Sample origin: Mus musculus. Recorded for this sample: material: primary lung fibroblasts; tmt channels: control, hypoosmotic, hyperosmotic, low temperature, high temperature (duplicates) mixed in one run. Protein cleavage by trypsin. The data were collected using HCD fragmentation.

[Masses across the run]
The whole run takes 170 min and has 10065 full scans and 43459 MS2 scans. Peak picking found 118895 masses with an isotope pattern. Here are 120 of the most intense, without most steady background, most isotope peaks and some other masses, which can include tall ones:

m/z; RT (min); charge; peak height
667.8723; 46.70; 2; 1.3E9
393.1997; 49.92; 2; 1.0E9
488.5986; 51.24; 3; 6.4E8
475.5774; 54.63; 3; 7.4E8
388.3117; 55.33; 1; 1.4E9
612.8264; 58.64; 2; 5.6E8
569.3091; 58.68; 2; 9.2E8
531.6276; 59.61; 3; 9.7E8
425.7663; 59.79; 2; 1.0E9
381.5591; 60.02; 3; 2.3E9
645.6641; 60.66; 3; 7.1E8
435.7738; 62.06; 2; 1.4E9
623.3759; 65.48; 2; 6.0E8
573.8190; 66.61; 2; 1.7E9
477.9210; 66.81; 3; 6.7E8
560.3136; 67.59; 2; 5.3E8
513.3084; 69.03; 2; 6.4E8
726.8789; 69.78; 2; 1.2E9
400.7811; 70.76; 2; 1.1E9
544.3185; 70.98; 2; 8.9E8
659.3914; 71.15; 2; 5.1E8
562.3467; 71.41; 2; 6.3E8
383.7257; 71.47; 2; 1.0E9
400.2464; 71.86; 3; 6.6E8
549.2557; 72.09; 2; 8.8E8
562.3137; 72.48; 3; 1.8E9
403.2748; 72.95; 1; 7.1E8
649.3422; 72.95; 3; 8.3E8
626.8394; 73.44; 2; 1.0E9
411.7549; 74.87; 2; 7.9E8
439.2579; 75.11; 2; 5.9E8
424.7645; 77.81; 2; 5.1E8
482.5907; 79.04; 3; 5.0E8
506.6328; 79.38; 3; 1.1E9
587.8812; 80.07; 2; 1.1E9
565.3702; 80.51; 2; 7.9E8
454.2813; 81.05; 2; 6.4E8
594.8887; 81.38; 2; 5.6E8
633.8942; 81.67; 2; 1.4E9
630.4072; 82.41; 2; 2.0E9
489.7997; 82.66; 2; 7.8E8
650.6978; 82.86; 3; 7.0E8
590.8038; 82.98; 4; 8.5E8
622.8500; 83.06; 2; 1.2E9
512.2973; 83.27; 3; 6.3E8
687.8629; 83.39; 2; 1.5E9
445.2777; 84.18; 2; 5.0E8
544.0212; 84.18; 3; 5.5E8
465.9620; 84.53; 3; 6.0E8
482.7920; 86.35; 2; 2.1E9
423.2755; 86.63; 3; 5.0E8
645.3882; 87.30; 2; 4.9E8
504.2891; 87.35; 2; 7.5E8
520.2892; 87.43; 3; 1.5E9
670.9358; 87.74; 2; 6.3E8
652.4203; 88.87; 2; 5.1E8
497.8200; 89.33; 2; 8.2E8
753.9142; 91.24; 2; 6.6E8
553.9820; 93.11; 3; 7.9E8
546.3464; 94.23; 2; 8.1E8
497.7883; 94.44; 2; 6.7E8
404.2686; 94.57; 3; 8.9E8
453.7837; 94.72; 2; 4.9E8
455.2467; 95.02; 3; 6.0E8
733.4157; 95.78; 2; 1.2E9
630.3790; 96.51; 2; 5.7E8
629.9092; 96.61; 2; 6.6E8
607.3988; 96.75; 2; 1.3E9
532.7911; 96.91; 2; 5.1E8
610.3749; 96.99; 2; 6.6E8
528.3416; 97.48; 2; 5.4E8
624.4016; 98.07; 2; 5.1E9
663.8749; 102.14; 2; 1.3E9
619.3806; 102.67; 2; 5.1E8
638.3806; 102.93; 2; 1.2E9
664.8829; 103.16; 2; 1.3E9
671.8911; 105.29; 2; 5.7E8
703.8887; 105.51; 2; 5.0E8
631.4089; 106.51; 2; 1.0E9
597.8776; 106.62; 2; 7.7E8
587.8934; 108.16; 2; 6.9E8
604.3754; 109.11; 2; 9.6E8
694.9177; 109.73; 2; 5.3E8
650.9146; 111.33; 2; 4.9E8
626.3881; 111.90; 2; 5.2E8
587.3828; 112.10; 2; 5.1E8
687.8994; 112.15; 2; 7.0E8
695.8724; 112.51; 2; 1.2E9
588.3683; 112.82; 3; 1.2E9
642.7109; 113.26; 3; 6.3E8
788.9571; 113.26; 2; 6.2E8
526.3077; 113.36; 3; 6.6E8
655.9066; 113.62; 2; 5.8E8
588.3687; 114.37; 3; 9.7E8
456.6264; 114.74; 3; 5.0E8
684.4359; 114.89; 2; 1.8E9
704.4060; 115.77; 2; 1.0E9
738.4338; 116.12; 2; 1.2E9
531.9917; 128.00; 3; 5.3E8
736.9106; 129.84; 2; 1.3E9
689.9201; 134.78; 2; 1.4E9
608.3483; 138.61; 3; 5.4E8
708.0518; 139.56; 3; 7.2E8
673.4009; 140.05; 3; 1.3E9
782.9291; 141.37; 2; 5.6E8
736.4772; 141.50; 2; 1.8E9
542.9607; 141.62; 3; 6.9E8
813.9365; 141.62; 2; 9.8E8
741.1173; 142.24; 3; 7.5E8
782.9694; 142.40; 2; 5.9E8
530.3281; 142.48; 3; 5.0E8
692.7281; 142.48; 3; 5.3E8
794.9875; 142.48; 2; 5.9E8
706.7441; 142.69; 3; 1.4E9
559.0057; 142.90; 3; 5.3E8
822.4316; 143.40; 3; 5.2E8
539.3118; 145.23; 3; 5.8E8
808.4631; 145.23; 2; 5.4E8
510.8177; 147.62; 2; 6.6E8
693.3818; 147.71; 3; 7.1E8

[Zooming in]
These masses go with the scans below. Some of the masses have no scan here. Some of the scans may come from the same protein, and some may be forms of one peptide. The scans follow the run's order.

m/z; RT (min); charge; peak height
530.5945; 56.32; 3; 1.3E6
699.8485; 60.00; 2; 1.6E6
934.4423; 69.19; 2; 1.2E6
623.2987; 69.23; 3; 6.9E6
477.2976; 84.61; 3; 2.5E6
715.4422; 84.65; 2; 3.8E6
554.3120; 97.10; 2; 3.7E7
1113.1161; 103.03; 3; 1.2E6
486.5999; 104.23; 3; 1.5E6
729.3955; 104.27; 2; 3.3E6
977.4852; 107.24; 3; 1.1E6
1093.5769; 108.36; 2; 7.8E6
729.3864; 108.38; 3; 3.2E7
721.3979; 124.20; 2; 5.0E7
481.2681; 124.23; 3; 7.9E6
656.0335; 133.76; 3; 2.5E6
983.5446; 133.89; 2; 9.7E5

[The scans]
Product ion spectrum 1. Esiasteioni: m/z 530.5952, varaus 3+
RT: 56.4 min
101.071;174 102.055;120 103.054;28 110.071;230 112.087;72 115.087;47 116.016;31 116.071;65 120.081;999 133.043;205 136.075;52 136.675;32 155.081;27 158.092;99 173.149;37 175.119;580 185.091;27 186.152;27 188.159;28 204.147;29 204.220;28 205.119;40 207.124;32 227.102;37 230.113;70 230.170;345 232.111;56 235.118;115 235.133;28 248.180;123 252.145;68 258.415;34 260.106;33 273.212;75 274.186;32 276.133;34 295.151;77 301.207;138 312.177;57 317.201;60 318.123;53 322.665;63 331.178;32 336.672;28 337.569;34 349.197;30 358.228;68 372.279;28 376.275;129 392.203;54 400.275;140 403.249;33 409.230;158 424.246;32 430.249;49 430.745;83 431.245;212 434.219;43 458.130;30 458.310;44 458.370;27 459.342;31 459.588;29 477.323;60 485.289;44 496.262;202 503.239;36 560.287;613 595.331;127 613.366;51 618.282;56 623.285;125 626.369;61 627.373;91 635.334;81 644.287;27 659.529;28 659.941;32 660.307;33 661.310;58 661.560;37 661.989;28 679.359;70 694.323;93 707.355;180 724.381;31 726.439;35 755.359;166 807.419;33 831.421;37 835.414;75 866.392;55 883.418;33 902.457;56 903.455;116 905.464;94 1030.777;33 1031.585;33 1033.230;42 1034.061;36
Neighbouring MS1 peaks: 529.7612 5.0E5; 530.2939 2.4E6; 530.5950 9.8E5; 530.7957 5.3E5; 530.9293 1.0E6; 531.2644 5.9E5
Matched peaks: 175.119: y1 +R; 312.177: y2 +H; 409.230: y3 +P; 205.119: y3++; 496.262: y4 +S; 595.331: y5 +V; 755.359: y6 +C[Carbamidomethyl]; 883.418: y7 +Q; 317.201: b1 +[TMT6plex]-S; 431.245: b2 +N; 560.287: b3 +E; 707.355: b4 +F; 835.414: b5 +Q; 158.092: y1-NH3; 295.151: y2-NH3; 392.203: y3-NH3; 866.392: y7-NH3; 403.249: a2; 679.359: a4; 807.419: a5; 185.091: internal SP; 207.124: internal PH-CO; 232.111: internal C[Carbamidomethyl]V-CO; 235.118: internal PH; 260.106: internal C[Carbamidomethyl]V; 276.133: internal FQ; 101.071: imm Q; 102.055: imm E; 110.071: imm H; 112.087: imm R-NH3; 120.081: imm F; 133.043: imm C(cam); 230.170: cleaved tag
Peptide call: [TMT6plex]-SNEFQC[Carbamidomethyl]VSPHR
Reliability: firm, 99%
Protein: Low-density lipoprotein receptor-related protein 2 (Lrp2, A2ARV4)

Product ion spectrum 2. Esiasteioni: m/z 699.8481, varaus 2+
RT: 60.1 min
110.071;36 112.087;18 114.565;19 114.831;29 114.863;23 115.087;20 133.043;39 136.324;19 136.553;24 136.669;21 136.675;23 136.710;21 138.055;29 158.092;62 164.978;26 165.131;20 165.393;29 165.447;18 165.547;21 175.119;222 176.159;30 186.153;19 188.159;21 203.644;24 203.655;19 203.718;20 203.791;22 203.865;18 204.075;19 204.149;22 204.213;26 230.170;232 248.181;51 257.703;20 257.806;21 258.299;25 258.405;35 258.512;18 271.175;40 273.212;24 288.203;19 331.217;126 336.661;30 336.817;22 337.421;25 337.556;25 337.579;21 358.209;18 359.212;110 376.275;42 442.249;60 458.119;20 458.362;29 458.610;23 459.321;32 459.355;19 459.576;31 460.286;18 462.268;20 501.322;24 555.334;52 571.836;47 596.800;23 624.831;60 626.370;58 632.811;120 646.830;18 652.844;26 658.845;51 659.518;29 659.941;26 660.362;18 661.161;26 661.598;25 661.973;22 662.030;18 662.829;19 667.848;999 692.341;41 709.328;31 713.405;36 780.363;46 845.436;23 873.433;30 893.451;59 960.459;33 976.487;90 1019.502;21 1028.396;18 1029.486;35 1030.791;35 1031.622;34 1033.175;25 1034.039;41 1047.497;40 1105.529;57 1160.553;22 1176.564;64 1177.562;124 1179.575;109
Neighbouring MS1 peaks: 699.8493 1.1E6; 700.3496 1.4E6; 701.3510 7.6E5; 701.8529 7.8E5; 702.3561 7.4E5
Matched peaks: 175.119: y1 +R; 288.203: y2 +L; 462.268: y4 +SS; 709.328: y6 +SC[Carbamidomethyl]; 780.363: y7 +A; 893.451: y8 +L; 359.212: b1 +[TMT6plex]-E; 158.092: y1-NH3; 271.175: y2-NH3; 358.209: y3-NH3; 976.487: y9-CH4SO; 442.249: b2-CH4SO; 555.334: b3-CH4SO; 626.370: b4-CH4SO; 713.405: b5-CH4SO; 873.433: b6-CH4SO; 960.459: b7-CH4SO; 1047.497: b8-CH4SO; 331.217: a1; 667.848: precursor-CH4SO++; 112.087: imm R-NH3; 133.043: imm C(cam); 230.170: cleaved tag
Peptide call: [TMT6plex]-EM[Oxidation]LASC[Carbamidomethyl]SSLR
Reliability: firm, 99%
Protein: Leucine--tRNA ligase, cytoplasmic (Lars1, Q8BMJ2)

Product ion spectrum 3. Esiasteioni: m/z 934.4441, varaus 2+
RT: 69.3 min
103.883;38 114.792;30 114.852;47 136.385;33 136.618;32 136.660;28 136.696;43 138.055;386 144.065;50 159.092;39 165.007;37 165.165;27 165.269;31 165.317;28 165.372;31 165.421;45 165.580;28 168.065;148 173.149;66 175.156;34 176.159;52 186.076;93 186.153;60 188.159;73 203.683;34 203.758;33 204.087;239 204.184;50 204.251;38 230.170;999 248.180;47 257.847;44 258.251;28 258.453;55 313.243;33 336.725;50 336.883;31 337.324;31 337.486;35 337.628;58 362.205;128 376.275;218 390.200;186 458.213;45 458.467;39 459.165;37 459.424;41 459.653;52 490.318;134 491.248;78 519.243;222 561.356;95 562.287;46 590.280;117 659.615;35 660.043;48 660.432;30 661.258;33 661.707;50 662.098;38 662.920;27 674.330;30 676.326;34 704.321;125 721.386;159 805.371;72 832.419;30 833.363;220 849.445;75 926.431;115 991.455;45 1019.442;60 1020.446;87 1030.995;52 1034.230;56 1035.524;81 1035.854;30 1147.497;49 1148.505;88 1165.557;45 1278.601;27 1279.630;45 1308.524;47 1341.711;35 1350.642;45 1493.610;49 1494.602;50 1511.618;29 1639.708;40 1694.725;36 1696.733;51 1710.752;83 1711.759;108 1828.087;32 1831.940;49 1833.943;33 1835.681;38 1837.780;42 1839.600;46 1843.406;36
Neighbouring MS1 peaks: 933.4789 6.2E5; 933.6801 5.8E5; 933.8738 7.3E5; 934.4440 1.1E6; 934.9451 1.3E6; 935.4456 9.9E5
Matched peaks: 376.275: y1 +K[TMT6plex]; 490.318: y2 +N; 561.356: y3 +A; 721.386: y4 +C[Carbamidomethyl]; 849.445: y5 +Q; 1035.524: y6 +W; 1278.601: y8 +NE; 390.200: b1 +[TMT6plex]-C[Carbamidomethyl]; 519.243: b2 +E; 590.280: b3 +A; 704.321: b4 +N; 833.363: b5 +E; 1019.442: b6 +W; 1147.497: b7 +Q; 832.419: y5-NH3; 362.205: a1; 491.248: a2; 562.287: a3; 676.326: a4; 805.371: a5; 991.455: a6; 159.092: imm W; 230.170: cleaved tag
Peptide call: [TMT6plex]-C[Carbamidomethyl]EANEWQC[Carbamidomethyl]ANK[TMT6plex]
Reliability: firm, 99%
Protein: Low-density lipoprotein receptor-related protein 2 (Lrp2, A2ARV4)

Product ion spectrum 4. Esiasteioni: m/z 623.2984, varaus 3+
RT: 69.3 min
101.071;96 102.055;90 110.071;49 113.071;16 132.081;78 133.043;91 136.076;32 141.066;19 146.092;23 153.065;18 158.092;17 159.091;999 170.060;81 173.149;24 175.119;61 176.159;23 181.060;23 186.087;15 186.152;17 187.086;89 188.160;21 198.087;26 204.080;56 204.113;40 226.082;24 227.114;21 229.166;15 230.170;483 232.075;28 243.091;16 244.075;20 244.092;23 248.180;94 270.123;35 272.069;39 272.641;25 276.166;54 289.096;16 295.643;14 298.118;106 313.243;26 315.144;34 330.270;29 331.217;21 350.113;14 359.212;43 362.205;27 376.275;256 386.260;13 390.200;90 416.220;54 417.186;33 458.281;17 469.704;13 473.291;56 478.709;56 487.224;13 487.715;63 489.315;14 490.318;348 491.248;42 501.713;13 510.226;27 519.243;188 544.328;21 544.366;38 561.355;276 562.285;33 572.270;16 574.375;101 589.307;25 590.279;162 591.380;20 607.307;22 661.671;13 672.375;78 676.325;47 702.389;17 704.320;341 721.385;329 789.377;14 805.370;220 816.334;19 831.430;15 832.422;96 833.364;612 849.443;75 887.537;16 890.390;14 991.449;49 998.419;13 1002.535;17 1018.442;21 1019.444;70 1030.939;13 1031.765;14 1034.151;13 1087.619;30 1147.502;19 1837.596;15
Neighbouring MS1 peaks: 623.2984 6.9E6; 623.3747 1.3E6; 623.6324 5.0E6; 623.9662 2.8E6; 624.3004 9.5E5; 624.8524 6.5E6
Same neutral mass as scan 3, at another charge and at about the same time. Shared peaks include scan 3's b5, b6, b7, y1, y2, y3, y4 and y5.
Matched peaks: 376.275: y1 +K[TMT6plex]; 490.318: y2 +N; 561.355: y3 +A; 721.385: y4 +C[Carbamidomethyl]; 849.443: y5 +Q; 390.200: b1 +[TMT6plex]-C[Carbamidomethyl]; 519.243: b2 +E; 590.279: b3 +A; 704.320: b4 +N; 833.364: b5 +E; 1019.444: b6 +W; 1147.502: b7 +Q; 473.291: y2-NH3; 544.328: y3-NH3; 832.422: y5-NH3; 572.270: b3-H2O; 816.334: b5-NH3; 362.205: a1; 491.248: a2; 562.285: a3; 676.325: a4; 805.370: a5; 991.449: a6; 158.092: internal AN-CO; 186.087: internal AN; 204.080: internal C[Carbamidomethyl]A-CO; 226.082: internal NE-H2O; 232.075: internal C[Carbamidomethyl]A; 244.092: internal NE; 289.096: internal QC[Carbamidomethyl]; 315.144: internal WQ; 101.071: imm Q; 102.055: imm E; 133.043: imm C(cam); 159.091: imm W; 230.170: cleaved tag
Peptide call: [TMT6plex]-C[Carbamidomethyl]EANEWQC[Carbamidomethyl]ANK[TMT6plex]
Reliability: firm, 99%
Protein: Low-density lipoprotein receptor-related protein 2 (Lrp2, A2ARV4)

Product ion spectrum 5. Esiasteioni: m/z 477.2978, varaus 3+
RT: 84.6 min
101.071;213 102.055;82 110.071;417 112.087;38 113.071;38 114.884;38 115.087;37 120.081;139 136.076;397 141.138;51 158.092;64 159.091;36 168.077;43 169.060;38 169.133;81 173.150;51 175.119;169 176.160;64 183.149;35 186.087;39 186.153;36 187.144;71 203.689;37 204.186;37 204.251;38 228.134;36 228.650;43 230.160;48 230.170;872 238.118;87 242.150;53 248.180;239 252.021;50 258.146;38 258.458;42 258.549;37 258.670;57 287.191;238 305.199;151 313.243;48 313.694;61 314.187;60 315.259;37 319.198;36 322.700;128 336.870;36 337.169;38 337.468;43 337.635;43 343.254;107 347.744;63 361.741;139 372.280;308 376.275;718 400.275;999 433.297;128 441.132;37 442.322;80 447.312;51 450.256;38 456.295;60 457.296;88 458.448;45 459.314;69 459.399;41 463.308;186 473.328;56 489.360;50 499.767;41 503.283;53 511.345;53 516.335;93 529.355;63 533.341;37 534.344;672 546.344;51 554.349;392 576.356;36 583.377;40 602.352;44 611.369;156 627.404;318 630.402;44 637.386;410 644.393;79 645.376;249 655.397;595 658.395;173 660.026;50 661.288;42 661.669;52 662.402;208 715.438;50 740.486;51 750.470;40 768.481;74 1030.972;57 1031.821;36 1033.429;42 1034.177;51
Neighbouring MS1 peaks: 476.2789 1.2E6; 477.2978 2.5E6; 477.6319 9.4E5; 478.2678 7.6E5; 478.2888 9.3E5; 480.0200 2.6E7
Matched peaks: 376.275: y1 +K[TMT6plex]; 534.344: y3 +GT; 662.402: y4 +Q; 287.191: b1 +[TMT6plex]-G; 400.275: b2 +L; 554.349: b4 +PG; 655.397: b5 +T; 768.481: b6 +L; 459.314: y2-H2O; 230.160: y2-H2O++; 516.335: y3-H2O; 258.670: y3-H2O++; 644.393: y4-H2O; 645.376: y4-NH3; 322.700: y4-H2O++; 637.386: b5-H2O; 750.470: b6-H2O; 372.280: a2; 627.404: a5; 740.486: a6; 715.438: precursor++; 158.092: internal QG-CO; 186.087: internal QG; 242.150: internal LQ; 101.071: imm Q; 230.170: cleaved tag
Peptide call: [TMT6plex]-GLPGTLQGTK[TMT6plex]
Reliability: firm, 99%
Protein: FAD-dependent oxidoreductase domain-containing protein 1 (Foxred1, Q3TQB2)

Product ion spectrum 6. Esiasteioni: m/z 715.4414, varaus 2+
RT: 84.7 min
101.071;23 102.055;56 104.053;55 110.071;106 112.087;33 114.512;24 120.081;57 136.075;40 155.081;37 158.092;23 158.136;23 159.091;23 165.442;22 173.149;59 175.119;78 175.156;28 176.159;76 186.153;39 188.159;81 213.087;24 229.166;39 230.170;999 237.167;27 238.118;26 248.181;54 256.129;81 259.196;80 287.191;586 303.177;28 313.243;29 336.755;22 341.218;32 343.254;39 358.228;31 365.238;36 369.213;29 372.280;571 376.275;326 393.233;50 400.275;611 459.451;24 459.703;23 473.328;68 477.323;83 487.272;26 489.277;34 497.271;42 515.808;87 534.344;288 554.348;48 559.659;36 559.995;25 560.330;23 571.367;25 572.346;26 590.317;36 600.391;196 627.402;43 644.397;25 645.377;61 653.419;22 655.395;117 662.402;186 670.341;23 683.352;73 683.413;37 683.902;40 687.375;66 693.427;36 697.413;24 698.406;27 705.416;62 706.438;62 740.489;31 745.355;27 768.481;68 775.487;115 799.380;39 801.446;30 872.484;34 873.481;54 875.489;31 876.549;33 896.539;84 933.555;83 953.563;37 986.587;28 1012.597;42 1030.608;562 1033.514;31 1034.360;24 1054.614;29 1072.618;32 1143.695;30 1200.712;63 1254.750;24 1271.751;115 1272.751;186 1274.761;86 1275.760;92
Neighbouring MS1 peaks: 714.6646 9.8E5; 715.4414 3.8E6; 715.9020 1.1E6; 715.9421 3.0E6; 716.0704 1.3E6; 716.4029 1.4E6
The same neutral mass as scan 5, in a different charge state and at about the same time. Shared peaks include scan 5's b1, b2, b4, b5, b6, y1, y3 and y4.
Matched peaks: 376.275: y1 +K[TMT6plex]; 477.323: y2 +T; 534.344: y3 +G; 662.402: y4 +Q; 775.487: y5 +L; 933.555: y7 +GT; 1030.608: y8 +P; 515.808: y8++; 1143.695: y9 +L; 572.346: y9++; 287.191: b1 +[TMT6plex]-G; 400.275: b2 +L; 554.348: b4 +PG; 655.395: b5 +T; 768.481: b6 +L; 896.539: b7 +Q; 953.563: b8 +G; 1054.614: b9 +T; 644.397: y4-H2O; 645.377: y4-NH3; 1012.597: y8-H2O; 259.196: a1; 372.280: a2; 627.402: a5; 740.489: a6; 706.438: precursor-H2O++; 155.081: internal PG; 238.118: internal PGT-H2O; 256.129: internal PGT; 369.213: internal LPGT; 497.271: internal PGTLQ; 101.071: imm Q; 230.170: cleaved tag
Peptide call: [TMT6plex]-GLPGTLQGTK[TMT6plex]
Reliability: firm, 99%
Protein: FAD-dependent oxidoreductase domain-containing protein 1 (Foxred1, Q3TQB2)

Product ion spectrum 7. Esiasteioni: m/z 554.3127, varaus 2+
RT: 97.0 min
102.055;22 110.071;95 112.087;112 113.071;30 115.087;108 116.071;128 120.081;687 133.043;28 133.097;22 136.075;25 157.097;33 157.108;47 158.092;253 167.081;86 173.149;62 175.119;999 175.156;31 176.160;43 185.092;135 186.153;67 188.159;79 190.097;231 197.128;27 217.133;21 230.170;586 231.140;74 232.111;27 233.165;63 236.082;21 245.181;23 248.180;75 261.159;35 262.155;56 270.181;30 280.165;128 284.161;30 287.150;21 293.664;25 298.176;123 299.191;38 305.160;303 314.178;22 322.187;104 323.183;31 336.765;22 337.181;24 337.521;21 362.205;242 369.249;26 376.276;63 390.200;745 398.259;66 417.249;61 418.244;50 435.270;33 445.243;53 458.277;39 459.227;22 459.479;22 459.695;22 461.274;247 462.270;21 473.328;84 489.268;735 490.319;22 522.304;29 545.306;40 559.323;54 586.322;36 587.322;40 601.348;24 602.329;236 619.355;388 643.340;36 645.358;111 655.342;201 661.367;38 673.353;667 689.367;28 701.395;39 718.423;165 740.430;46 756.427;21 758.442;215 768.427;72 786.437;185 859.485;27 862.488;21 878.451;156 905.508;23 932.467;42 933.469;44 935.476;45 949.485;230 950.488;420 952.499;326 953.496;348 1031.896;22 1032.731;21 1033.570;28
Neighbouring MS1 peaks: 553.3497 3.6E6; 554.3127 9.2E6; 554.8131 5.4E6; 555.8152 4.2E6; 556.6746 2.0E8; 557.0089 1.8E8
Matched peaks: 175.119: y1 +R; 322.187: y2 +F; 435.270: y3 +I; 522.304: y4 +S; 619.355: y5 +P; 718.423: y6 +V; 390.200: b1 +[TMT6plex]-C[Carbamidomethyl]; 489.268: b2 +V; 586.322: b3 +P; 673.353: b4 +S; 786.437: b5 +I; 157.108: y1-H2O; 158.092: y1-NH3; 305.160: y2-NH3; 418.244: y3-NH3; 601.348: y5-H2O; 602.329: y5-NH3; 701.395: y6-NH3; 655.342: b4-H2O; 768.427: b5-H2O; 362.205: a1; 461.274: a2; 645.358: a4; 758.442: a5; 545.306: precursor-H2O++; 157.097: internal PS-CO; 167.081: internal PS-H2O; 185.092: internal PS; 197.128: internal VP; 233.165: internal IF-CO; 261.159: internal IF; 280.165: internal PSI-H2O; 284.161: internal VPS; 298.176: internal PSI; 445.243: internal PSIF; 112.087: imm R-NH3; 120.081: imm F; 133.043: imm C(cam); 230.170: cleaved tag
Peptide call: [TMT6plex]-C[Carbamidomethyl]VPSIFR
Reliability: firm, 99%
Protein: Low-density lipoprotein receptor-related protein 2 (Lrp2, A2ARV4)

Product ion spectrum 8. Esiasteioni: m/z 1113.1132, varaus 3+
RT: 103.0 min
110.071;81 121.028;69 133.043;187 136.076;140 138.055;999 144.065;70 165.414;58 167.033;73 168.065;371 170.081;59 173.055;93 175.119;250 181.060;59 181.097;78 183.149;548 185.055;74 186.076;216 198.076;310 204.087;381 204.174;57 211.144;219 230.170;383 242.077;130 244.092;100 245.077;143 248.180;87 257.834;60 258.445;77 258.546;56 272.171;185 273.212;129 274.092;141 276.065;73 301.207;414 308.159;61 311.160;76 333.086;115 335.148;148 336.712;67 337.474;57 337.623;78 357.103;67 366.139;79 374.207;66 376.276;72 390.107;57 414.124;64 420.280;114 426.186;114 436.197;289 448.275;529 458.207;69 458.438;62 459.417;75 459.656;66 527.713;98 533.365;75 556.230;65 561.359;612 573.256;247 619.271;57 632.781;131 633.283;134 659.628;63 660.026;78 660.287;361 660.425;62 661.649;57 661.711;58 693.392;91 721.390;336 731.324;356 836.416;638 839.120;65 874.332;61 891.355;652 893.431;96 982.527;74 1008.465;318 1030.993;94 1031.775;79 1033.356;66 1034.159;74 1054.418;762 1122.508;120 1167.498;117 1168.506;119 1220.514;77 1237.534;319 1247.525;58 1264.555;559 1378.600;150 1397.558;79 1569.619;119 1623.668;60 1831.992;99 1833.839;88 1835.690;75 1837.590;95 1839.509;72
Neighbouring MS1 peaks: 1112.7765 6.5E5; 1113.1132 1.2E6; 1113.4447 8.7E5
Matched peaks: 175.119: y1 +R; 335.148: y2 +C[Carbamidomethyl]; 436.197: y3 +T; 573.256: y4 +H; 660.287: y5 +S; 731.324: y6 +A; 891.355: y7 +C[Carbamidomethyl]; 1054.418: y8 +Y; 527.713: y8++; 1167.498: y9 +I; 1264.555: y10 +P; 632.781: y10++; 1378.600: y11 +N; 301.207: b1 +[TMT6plex]-A; 448.275: b2 +F; 561.359: b3 +L; 721.390: b4 +C[Carbamidomethyl]; 836.416: b5 +D; 893.431: b6 +G; 1008.465: b7 +D; 1122.508: b8 +N; 1237.534: b9 +D; 1397.558: b10 +C[Carbamidomethyl]; 1569.619: b12 +GD; 556.230: y4-NH3; 874.332: y7-NH3; 1247.525: y10-NH3; 1220.514: b9-NH3; 273.212: a1; 420.280: a2; 533.365: a3; 693.392: a4; 173.055: internal DG; 183.149: internal PI-CO; 211.144: internal PI; 244.092: internal EN; 245.077: internal DE; 276.065: internal C[Carbamidomethyl]D; 333.086: internal C[Carbamidomethyl]DG; 374.207: internal PIY; 390.107: internal NDC[Carbamidomethyl]; 110.071: imm H; 133.043: imm C(cam); 136.076: imm Y; 230.170: cleaved tag; 633.283: y10++ M+1; 1168.506: y9 M+1
Peptide call: [TMT6plex]-AFLC[Carbamidomethyl]DGDNDC[Carbamidomethyl]GDGSDENPIYC[Carbamidomethyl]ASHTC[Carbamidomethyl]R isolated at M+2
Reliability: good, 95%
Protein: Low-density lipoprotein receptor-related protein 2 (Lrp2, A2ARV4)

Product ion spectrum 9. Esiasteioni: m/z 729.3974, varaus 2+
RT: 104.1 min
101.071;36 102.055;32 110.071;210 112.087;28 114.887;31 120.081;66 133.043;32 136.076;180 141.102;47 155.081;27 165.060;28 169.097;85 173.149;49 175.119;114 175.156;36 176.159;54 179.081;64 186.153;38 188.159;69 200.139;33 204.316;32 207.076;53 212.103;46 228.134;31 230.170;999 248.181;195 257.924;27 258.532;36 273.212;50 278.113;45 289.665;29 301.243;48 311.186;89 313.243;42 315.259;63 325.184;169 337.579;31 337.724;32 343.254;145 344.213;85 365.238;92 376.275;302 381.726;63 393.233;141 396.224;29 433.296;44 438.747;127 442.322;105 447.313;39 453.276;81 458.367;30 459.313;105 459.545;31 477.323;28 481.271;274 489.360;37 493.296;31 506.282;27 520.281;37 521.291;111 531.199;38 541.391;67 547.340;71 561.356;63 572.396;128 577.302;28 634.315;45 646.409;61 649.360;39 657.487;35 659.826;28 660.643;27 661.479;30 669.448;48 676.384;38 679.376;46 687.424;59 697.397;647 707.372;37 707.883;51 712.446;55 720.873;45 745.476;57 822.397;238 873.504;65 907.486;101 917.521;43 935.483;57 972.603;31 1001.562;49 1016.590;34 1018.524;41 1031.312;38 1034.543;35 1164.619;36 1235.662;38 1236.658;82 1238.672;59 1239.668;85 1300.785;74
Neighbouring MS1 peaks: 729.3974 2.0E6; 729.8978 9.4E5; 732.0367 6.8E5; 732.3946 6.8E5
Matched peaks: 376.275: y1 +K[TMT6plex]; 393.233: b1 +[TMT6plex]-Y; 521.291: b2 +Q; 707.372: b3 +W; 822.397: b4 +D; 935.483: b5 +I; 459.313: y2-CH4SO; 506.282: y2-NH3; 572.396: y3-CH4SO; 687.424: y4-CH4SO; 873.504: y5-CH4SO; 1001.562: y6-CH4SO; 1018.524: b6-CH4SO; 365.238: a1; 493.296: a2; 679.376: a3; 907.486: a5; 697.397: precursor-CH4SO++; 101.071: imm Q; 136.076: imm Y; 230.170: cleaved tag
Peptide call: [TMT6plex]-YQWDIM[Oxidation]K[TMT6plex]
Reliability: firm, 98%
Protein: Leucine--tRNA ligase, cytoplasmic (Lars1, Q8BMJ2)

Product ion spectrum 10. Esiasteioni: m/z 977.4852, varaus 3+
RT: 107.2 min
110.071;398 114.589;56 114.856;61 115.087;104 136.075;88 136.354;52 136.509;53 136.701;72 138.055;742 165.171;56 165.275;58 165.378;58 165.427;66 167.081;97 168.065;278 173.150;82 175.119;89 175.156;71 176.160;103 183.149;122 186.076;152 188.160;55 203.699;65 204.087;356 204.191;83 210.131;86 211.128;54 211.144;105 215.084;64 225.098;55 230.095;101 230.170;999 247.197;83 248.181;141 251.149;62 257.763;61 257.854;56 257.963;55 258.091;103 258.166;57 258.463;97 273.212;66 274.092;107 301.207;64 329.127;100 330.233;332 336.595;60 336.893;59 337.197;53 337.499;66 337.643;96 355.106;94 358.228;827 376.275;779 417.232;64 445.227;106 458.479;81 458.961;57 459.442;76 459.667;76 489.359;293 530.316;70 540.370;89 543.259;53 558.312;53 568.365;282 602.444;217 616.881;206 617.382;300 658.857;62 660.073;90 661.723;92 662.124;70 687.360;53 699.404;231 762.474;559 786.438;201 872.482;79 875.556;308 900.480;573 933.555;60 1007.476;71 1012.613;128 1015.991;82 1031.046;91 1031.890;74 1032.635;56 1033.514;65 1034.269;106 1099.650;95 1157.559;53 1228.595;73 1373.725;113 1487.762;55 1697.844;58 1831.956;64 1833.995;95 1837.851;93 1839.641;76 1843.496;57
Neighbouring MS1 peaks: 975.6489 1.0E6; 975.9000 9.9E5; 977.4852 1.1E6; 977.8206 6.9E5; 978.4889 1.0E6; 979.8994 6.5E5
Matched peaks: 376.275: y1 +K[TMT6plex]; 489.359: y2 +I; 602.444: y3 +L; 762.474: y4 +C[Carbamidomethyl]; 875.556: y5 +L; 1012.613: y6 +H; 1099.650: y7 +S; 658.857: y9++ +GC[Carbamidomethyl]; 1373.725: y10 +G; 687.360: y10++; 1487.762: y11 +N; 1015.991: y16++; 358.228: b1 +[TMT6plex]-Q; 568.365: b3 +PI; 699.404: b4 +M; 786.438: b5 +S; 900.480: b6 +N; 1157.559: b8 +PC[Carbamidomethyl]; 1228.595: b9 +A; 1007.476: y16-NH3++; 330.233: a1; 540.370: a3; 872.482: a6; 183.149: internal PI-CO; 211.144: internal PI; 225.098: internal SH; 230.095: internal PC[Carbamidomethyl]-CO; 251.149: internal HL; 258.091: internal PC[Carbamidomethyl]; 329.127: internal PC[Carbamidomethyl]A; 543.259: internal PIMSN; 110.071: imm H; 230.170: cleaved tag
Peptide call: [TMT6plex]-QPIMSNPC[Carbamidomethyl]ATNNGGC[Carbamidomethyl]SHLC[Carbamidomethyl]LIK[TMT6plex]
Reliability: firm, 99%
Protein: Low-density lipoprotein receptor-related protein 2 (Lrp2, A2ARV4)

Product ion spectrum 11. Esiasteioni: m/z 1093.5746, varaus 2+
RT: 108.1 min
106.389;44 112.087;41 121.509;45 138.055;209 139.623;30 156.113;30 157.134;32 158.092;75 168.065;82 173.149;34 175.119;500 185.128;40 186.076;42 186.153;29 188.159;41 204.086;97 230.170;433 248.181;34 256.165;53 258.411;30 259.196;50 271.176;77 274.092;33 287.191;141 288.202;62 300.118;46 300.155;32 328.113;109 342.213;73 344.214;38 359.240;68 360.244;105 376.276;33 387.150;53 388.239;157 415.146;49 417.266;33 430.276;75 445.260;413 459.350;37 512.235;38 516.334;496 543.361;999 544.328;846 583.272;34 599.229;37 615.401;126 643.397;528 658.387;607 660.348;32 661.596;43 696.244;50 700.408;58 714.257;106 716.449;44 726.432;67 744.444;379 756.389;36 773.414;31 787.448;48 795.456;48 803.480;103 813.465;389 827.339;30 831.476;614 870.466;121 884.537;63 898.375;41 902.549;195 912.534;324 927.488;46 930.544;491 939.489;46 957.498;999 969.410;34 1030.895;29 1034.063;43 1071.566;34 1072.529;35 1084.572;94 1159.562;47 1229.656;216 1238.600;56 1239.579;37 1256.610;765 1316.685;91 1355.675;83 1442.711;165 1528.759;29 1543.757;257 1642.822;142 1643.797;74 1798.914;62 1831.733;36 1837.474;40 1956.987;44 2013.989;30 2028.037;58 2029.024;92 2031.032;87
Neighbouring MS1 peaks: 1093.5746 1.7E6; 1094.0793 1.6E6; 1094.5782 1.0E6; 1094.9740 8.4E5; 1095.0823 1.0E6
Matched peaks: 175.119: y1 +R; 288.202: y2 +L; 359.240: y3 +A; 430.276: y4 +A; 543.361: y5 +L; 658.387: y6 +D; 773.414: y7 +D; 870.466: y8 +P; 957.498: y9 +S; 1072.529: y10 +D; 1159.562: y11 +S; 1256.610: y12 +P; 1355.675: y13 +V; 1442.711: y14 +S; 1543.757: y15 +T; 1642.822: y16 +V; 1798.914: y18 +GV; 287.191: b1 +[TMT6plex]-G; 388.239: b2 +T; 445.260: b3 +G; 544.328: b4 +V; 643.397: b5 +V; 744.444: b6 +T; 831.476: b7 +S; 930.544: b8 +V; 1229.656: b11 +PSD; 1316.685: b12 +S; 1528.759: b14 +PD; 1643.797: b15 +D; 158.092: y1-NH3; 271.176: y2-NH3; 342.213: y3-NH3; 756.389: y7-NH3; 939.489: y9-H2O; 1238.600: y12-H2O; 1239.579: y12-NH3; 726.432: b6-H2O; 813.465: b7-H2O; 912.534: b8-H2O; 259.196: a1; 360.244: a2; 417.266: a3; 516.334: a4; 615.401: a5; 716.449: a6; 803.480: a7; 902.549: a8; 1084.572: precursor-H2O++; 157.134: internal LA-CO; 185.128: internal LA; 256.165: internal GVV; 300.118: internal PSD; 300.155: internal DLA; 328.113: internal PDD; 387.150: internal PSDS; 415.146: internal DSPD; 512.235: internal PDDLA; 583.272: internal PDDLAA; 599.229: internal PSDSPD; 112.087: imm R-NH3; 230.170: cleaved tag
Peptide call: [TMT6plex]-GTGVVTSVPSDSPDDLAALR
Reliability: firm, 99%
Protein: Leucine--tRNA ligase, cytoplasmic (Lars1, Q8BMJ2)

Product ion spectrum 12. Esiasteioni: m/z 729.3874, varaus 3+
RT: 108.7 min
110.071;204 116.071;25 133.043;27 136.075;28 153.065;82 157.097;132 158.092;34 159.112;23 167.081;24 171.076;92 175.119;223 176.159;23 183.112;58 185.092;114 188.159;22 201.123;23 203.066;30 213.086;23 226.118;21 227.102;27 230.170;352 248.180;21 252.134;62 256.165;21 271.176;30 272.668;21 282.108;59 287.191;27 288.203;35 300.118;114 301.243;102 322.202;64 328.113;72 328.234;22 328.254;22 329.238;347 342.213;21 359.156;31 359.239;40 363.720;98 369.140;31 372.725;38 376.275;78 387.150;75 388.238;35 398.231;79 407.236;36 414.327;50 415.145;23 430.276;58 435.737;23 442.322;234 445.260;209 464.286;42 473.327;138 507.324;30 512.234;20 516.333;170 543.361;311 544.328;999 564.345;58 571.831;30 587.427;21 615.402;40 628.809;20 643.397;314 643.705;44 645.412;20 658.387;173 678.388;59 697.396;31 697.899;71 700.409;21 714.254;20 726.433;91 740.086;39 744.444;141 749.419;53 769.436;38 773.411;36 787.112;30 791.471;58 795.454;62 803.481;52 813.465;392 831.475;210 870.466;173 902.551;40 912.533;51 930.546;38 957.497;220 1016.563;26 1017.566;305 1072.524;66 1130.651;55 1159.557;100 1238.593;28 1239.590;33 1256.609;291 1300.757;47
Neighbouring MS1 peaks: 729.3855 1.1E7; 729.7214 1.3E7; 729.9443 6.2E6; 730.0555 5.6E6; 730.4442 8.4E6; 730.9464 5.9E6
Same neutral mass as scan 11, at another charge. The peaks in common include that scan's y5, y6, y7, y8, y9, y10, y11 and y12.
Matched peaks: 175.119: y1 +R; 288.203: y2 +L; 359.239: y3 +A; 430.276: y4 +A; 543.361: y5 +L; 658.387: y6 +D; 773.411: y7 +D; 870.466: y8 +P; 435.737: y8++; 957.497: y9 +S; 1072.524: y10 +D; 1159.557: y11 +S; 1256.609: y12 +P; 628.809: y12++; 287.191: b1 +[TMT6plex]-G; 388.238: b2 +T; 445.260: b3 +G; 544.328: b4 +V; 643.397: b5 +V; 744.444: b6 +T; 831.475: b7 +S; 930.546: b8 +V; 158.092: y1-NH3; 271.176: y2-NH3; 342.213: y3-NH3; 1238.593: y12-H2O; 1239.590: y12-NH3; 726.433: b6-H2O; 813.465: b7-H2O; 912.533: b8-H2O; 516.333: a4; 615.402: a5; 803.481: a7; 902.551: a8; 157.097: internal GV; 167.081: internal PS-H2O; 183.112: internal VT-H2O; 185.092: internal PS; 201.123: internal VT; 203.066: internal SD; 213.086: internal PD; 256.165: internal GVV; 282.108: internal PSD-H2O; 300.118: internal PSD; 328.113: internal PDD; 387.150: internal PSDS; 415.145: internal DSPD; 512.234: internal PDDLA; 230.170: cleaved tag
Peptide call: [TMT6plex]-GTGVVTSVPSDSPDDLAALR
Reliability: firm, 99%
Protein: Leucine--tRNA ligase, cytoplasmic (Lars1, Q8BMJ2)

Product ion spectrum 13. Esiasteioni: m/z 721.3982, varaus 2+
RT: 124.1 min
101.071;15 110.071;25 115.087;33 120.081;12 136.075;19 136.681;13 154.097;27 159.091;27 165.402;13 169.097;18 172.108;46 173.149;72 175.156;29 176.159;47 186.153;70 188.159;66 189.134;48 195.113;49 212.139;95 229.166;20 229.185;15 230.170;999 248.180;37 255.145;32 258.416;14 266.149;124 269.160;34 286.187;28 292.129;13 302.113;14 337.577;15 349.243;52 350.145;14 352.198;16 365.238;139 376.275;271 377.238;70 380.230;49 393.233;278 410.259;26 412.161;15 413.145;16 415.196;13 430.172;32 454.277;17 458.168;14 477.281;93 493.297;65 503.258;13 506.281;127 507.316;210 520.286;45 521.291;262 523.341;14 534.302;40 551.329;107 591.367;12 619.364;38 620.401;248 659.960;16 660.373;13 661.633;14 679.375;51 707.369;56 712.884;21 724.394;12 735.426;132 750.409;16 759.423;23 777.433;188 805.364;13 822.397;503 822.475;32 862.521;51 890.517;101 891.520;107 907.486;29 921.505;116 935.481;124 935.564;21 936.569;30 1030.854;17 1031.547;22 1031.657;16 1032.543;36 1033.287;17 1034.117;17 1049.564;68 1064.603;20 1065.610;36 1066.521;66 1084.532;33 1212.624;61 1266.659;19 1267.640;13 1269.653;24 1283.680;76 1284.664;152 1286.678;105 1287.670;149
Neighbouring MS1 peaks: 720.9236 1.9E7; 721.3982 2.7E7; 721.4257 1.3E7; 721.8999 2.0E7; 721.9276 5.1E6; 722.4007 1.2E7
Relative to scan 9, this peptide measures about 16.00 Da lighter. Recurring here: scan 9's b1, b2, b3, b4, b5 and y1.
Matched peaks: 376.275: y1 +K[TMT6plex]; 507.316: y2 +M; 620.401: y3 +I; 735.426: y4 +D; 921.505: y5 +W; 1049.564: y6 +Q; 393.233: b1 +[TMT6plex]-Y; 521.291: b2 +Q; 707.369: b3 +W; 822.397: b4 +D; 935.481: b5 +I; 1066.521: b6 +M; 1031.547: y6-H2O; 1032.543: y6-NH3; 805.364: b4-NH3; 365.238: a1; 493.297: a2; 679.375: a3; 907.486: a5; 712.884: precursor-NH3++; 415.196: internal WDI; 430.172: internal QWD; 101.071: imm Q; 136.075: imm Y; 159.091: imm W; 230.170: cleaved tag
Peptide call: [TMT6plex]-YQWDIMK[TMT6plex]
Reliability: firm, 99%
Protein: Leucine--tRNA ligase, cytoplasmic (Lars1, Q8BMJ2)

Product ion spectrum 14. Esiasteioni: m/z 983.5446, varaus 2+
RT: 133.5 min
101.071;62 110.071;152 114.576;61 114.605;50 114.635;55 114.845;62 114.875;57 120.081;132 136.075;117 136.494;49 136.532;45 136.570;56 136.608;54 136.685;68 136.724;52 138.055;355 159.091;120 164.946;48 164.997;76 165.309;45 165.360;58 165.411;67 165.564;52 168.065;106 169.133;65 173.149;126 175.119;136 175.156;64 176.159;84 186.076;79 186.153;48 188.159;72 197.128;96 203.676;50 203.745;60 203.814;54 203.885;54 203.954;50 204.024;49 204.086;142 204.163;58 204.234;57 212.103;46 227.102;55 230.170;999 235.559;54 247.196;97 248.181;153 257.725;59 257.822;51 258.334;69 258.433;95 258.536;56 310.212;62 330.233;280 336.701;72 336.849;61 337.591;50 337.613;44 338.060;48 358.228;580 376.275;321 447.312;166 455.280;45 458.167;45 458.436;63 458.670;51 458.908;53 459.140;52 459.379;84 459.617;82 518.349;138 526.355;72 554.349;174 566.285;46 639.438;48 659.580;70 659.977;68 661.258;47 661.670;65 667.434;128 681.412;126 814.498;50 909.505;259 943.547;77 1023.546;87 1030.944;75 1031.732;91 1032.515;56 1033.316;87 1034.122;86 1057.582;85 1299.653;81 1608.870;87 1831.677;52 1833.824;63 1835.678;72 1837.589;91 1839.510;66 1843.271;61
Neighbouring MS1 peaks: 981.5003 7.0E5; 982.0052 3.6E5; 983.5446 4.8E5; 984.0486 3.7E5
Matched peaks: 376.275: y1 +K[TMT6plex]; 447.312: y2 +A; 518.349: y3 +A; 681.412: y4 +Y; 909.505: y6 +PM; 1023.546: y7 +N; 1299.653: y9 +FE; 1608.870: y12 +PVI; 358.228: b1 +[TMT6plex]-Q; 455.280: b2 +P; 554.349: b3 +V; 667.434: b4 +I; 814.498: b5 +F; 943.547: b6 +E; 1057.582: b7 +N; 330.233: a1; 526.355: a3; 639.438: a4; 310.212: internal PVI; 101.071: imm Q; 120.081: imm F; 136.075: imm Y; 230.170: cleaved tag
Peptide call: [TMT6plex]-QPVIFENPMYAAK[TMT6plex]
Reliability: firm, 99%
Protein: Low-density lipoprotein receptor-related protein 2 (Lrp2, A2ARV4)

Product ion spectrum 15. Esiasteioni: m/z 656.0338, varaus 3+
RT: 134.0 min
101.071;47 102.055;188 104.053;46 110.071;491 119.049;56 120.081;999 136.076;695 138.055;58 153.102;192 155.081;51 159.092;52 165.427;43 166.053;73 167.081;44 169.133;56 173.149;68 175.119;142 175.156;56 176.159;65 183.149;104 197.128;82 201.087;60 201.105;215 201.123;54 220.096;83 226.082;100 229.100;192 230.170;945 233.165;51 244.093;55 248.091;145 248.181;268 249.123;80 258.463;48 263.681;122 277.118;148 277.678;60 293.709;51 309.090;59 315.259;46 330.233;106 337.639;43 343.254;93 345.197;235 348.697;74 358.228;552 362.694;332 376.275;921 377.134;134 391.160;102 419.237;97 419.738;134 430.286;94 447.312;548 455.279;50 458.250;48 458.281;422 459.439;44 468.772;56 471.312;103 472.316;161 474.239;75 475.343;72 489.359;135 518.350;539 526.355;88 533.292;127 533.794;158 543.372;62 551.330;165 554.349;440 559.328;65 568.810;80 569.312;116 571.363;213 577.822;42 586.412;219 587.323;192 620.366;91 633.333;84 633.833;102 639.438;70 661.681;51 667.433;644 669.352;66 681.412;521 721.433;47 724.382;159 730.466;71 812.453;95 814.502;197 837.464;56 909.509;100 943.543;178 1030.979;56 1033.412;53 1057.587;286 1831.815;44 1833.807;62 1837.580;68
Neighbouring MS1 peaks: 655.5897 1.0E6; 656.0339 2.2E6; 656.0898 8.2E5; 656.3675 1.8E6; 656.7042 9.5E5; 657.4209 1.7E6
The same neutral mass as scan 14, in a different charge state. Shared peaks include scan 14's b5, b6, b7, y1, y2, y3, y4 and y6.
Matched peaks: 376.275: y1 +K[TMT6plex]; 447.312: y2 +A; 518.350: y3 +A; 681.412: y4 +Y; 812.453: y5 +M; 909.509: y6 +P; 358.228: b1 +[TMT6plex]-Q; 455.279: b2 +P; 554.349: b3 +V; 667.433: b4 +I; 814.502: b5 +F; 943.543: b6 +E; 1057.587: b7 +N; 430.286: y2-NH3; 330.233: a1; 526.355: a3; 639.438: a4; 169.133: internal PV-CO; 197.128: internal PV; 201.105: internal PM-CO; 226.082: internal EN-H2O; 229.100: internal PM; 244.093: internal EN; 249.123: internal FE-CO; 277.118: internal FE; 391.160: internal FEN; 101.071: imm Q; 102.055: imm E; 104.053: imm M; 120.081: imm F; 136.076: imm Y; 230.170: cleaved tag
Peptide call: [TMT6plex]-QPVIFENPMYAAK[TMT6plex]
Reliability: firm, 99%
Protein: Low-density lipoprotein receptor-related protein 2 (Lrp2, A2ARV4)

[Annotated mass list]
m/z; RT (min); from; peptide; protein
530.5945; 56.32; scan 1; [TMT6plex]-SNEFQC[Carbamidomethyl]VSPHR; Lrp2
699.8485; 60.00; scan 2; [TMT6plex]-EM[Oxidation]LASC[Carbamidomethyl]SSLR; Lars1
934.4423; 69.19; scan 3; [TMT6plex]-C[Carbamidomethyl]EANEWQC[Carbamidomethyl]ANK[TMT6plex]; Lrp2
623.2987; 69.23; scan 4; [TMT6plex]-C[Carbamidomethyl]EANEWQC[Carbamidomethyl]ANK[TMT6plex]; Lrp2
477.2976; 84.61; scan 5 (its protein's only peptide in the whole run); [TMT6plex]-GLPGTLQGTK[TMT6plex]; Foxred1 (rests on one peptide)
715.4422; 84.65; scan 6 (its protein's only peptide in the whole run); [TMT6plex]-GLPGTLQGTK[TMT6plex]; Foxred1 (rests on one peptide)
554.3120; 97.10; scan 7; [TMT6plex]-C[Carbamidomethyl]VPSIFR; Lrp2
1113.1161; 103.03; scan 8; [TMT6plex]-AFLC[Carbamidomethyl]DGDNDC[Carbamidomethyl]GDGSDENPIYC[Carbamidomethyl]ASHTC[Carbamidomethyl]R isolated at M+2; Lrp2
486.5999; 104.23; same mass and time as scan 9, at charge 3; [TMT6plex]-YQWDIM[Oxidation]K[TMT6plex]; Lars1
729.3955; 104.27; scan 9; [TMT6plex]-YQWDIM[Oxidation]K[TMT6plex]; Lars1
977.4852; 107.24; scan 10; [TMT6plex]-QPIMSNPC[Carbamidomethyl]ATNNGGC[Carbamidomethyl]SHLC[Carbamidomethyl]LIK[TMT6plex]; Lrp2
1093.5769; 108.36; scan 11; [TMT6plex]-GTGVVTSVPSDSPDDLAALR; Lars1
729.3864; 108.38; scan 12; [TMT6plex]-GTGVVTSVPSDSPDDLAALR; Lars1
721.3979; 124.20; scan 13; [TMT6plex]-YQWDIMK[TMT6plex]; Lars1
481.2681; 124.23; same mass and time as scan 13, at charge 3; [TMT6plex]-YQWDIMK[TMT6plex]; Lars1
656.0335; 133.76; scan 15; [TMT6plex]-QPVIFENPMYAAK[TMT6plex]; Lrp2
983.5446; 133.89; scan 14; [TMT6plex]-QPVIFENPMYAAK[TMT6plex]; Lrp2

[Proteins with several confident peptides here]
- Scans 1, 3, 4, 7, 8, 10, 14 and 15: 6 peptides of Low-density lipoprotein receptor-related protein 2 (Lrp2, A2ARV4). These scans cover residues 1037-1043, 2840-2877, 3464-3485, 3596-3606 and 4518-4530 of its 4660 residues.
- Scans 2, 9, 11, 12 and 13: 3 peptides of Leucine--tRNA ligase, cytoplasmic (Lars1, Q8BMJ2). These scans cover residues 158-164, 387-406 and 778-787 of its 1178 residues.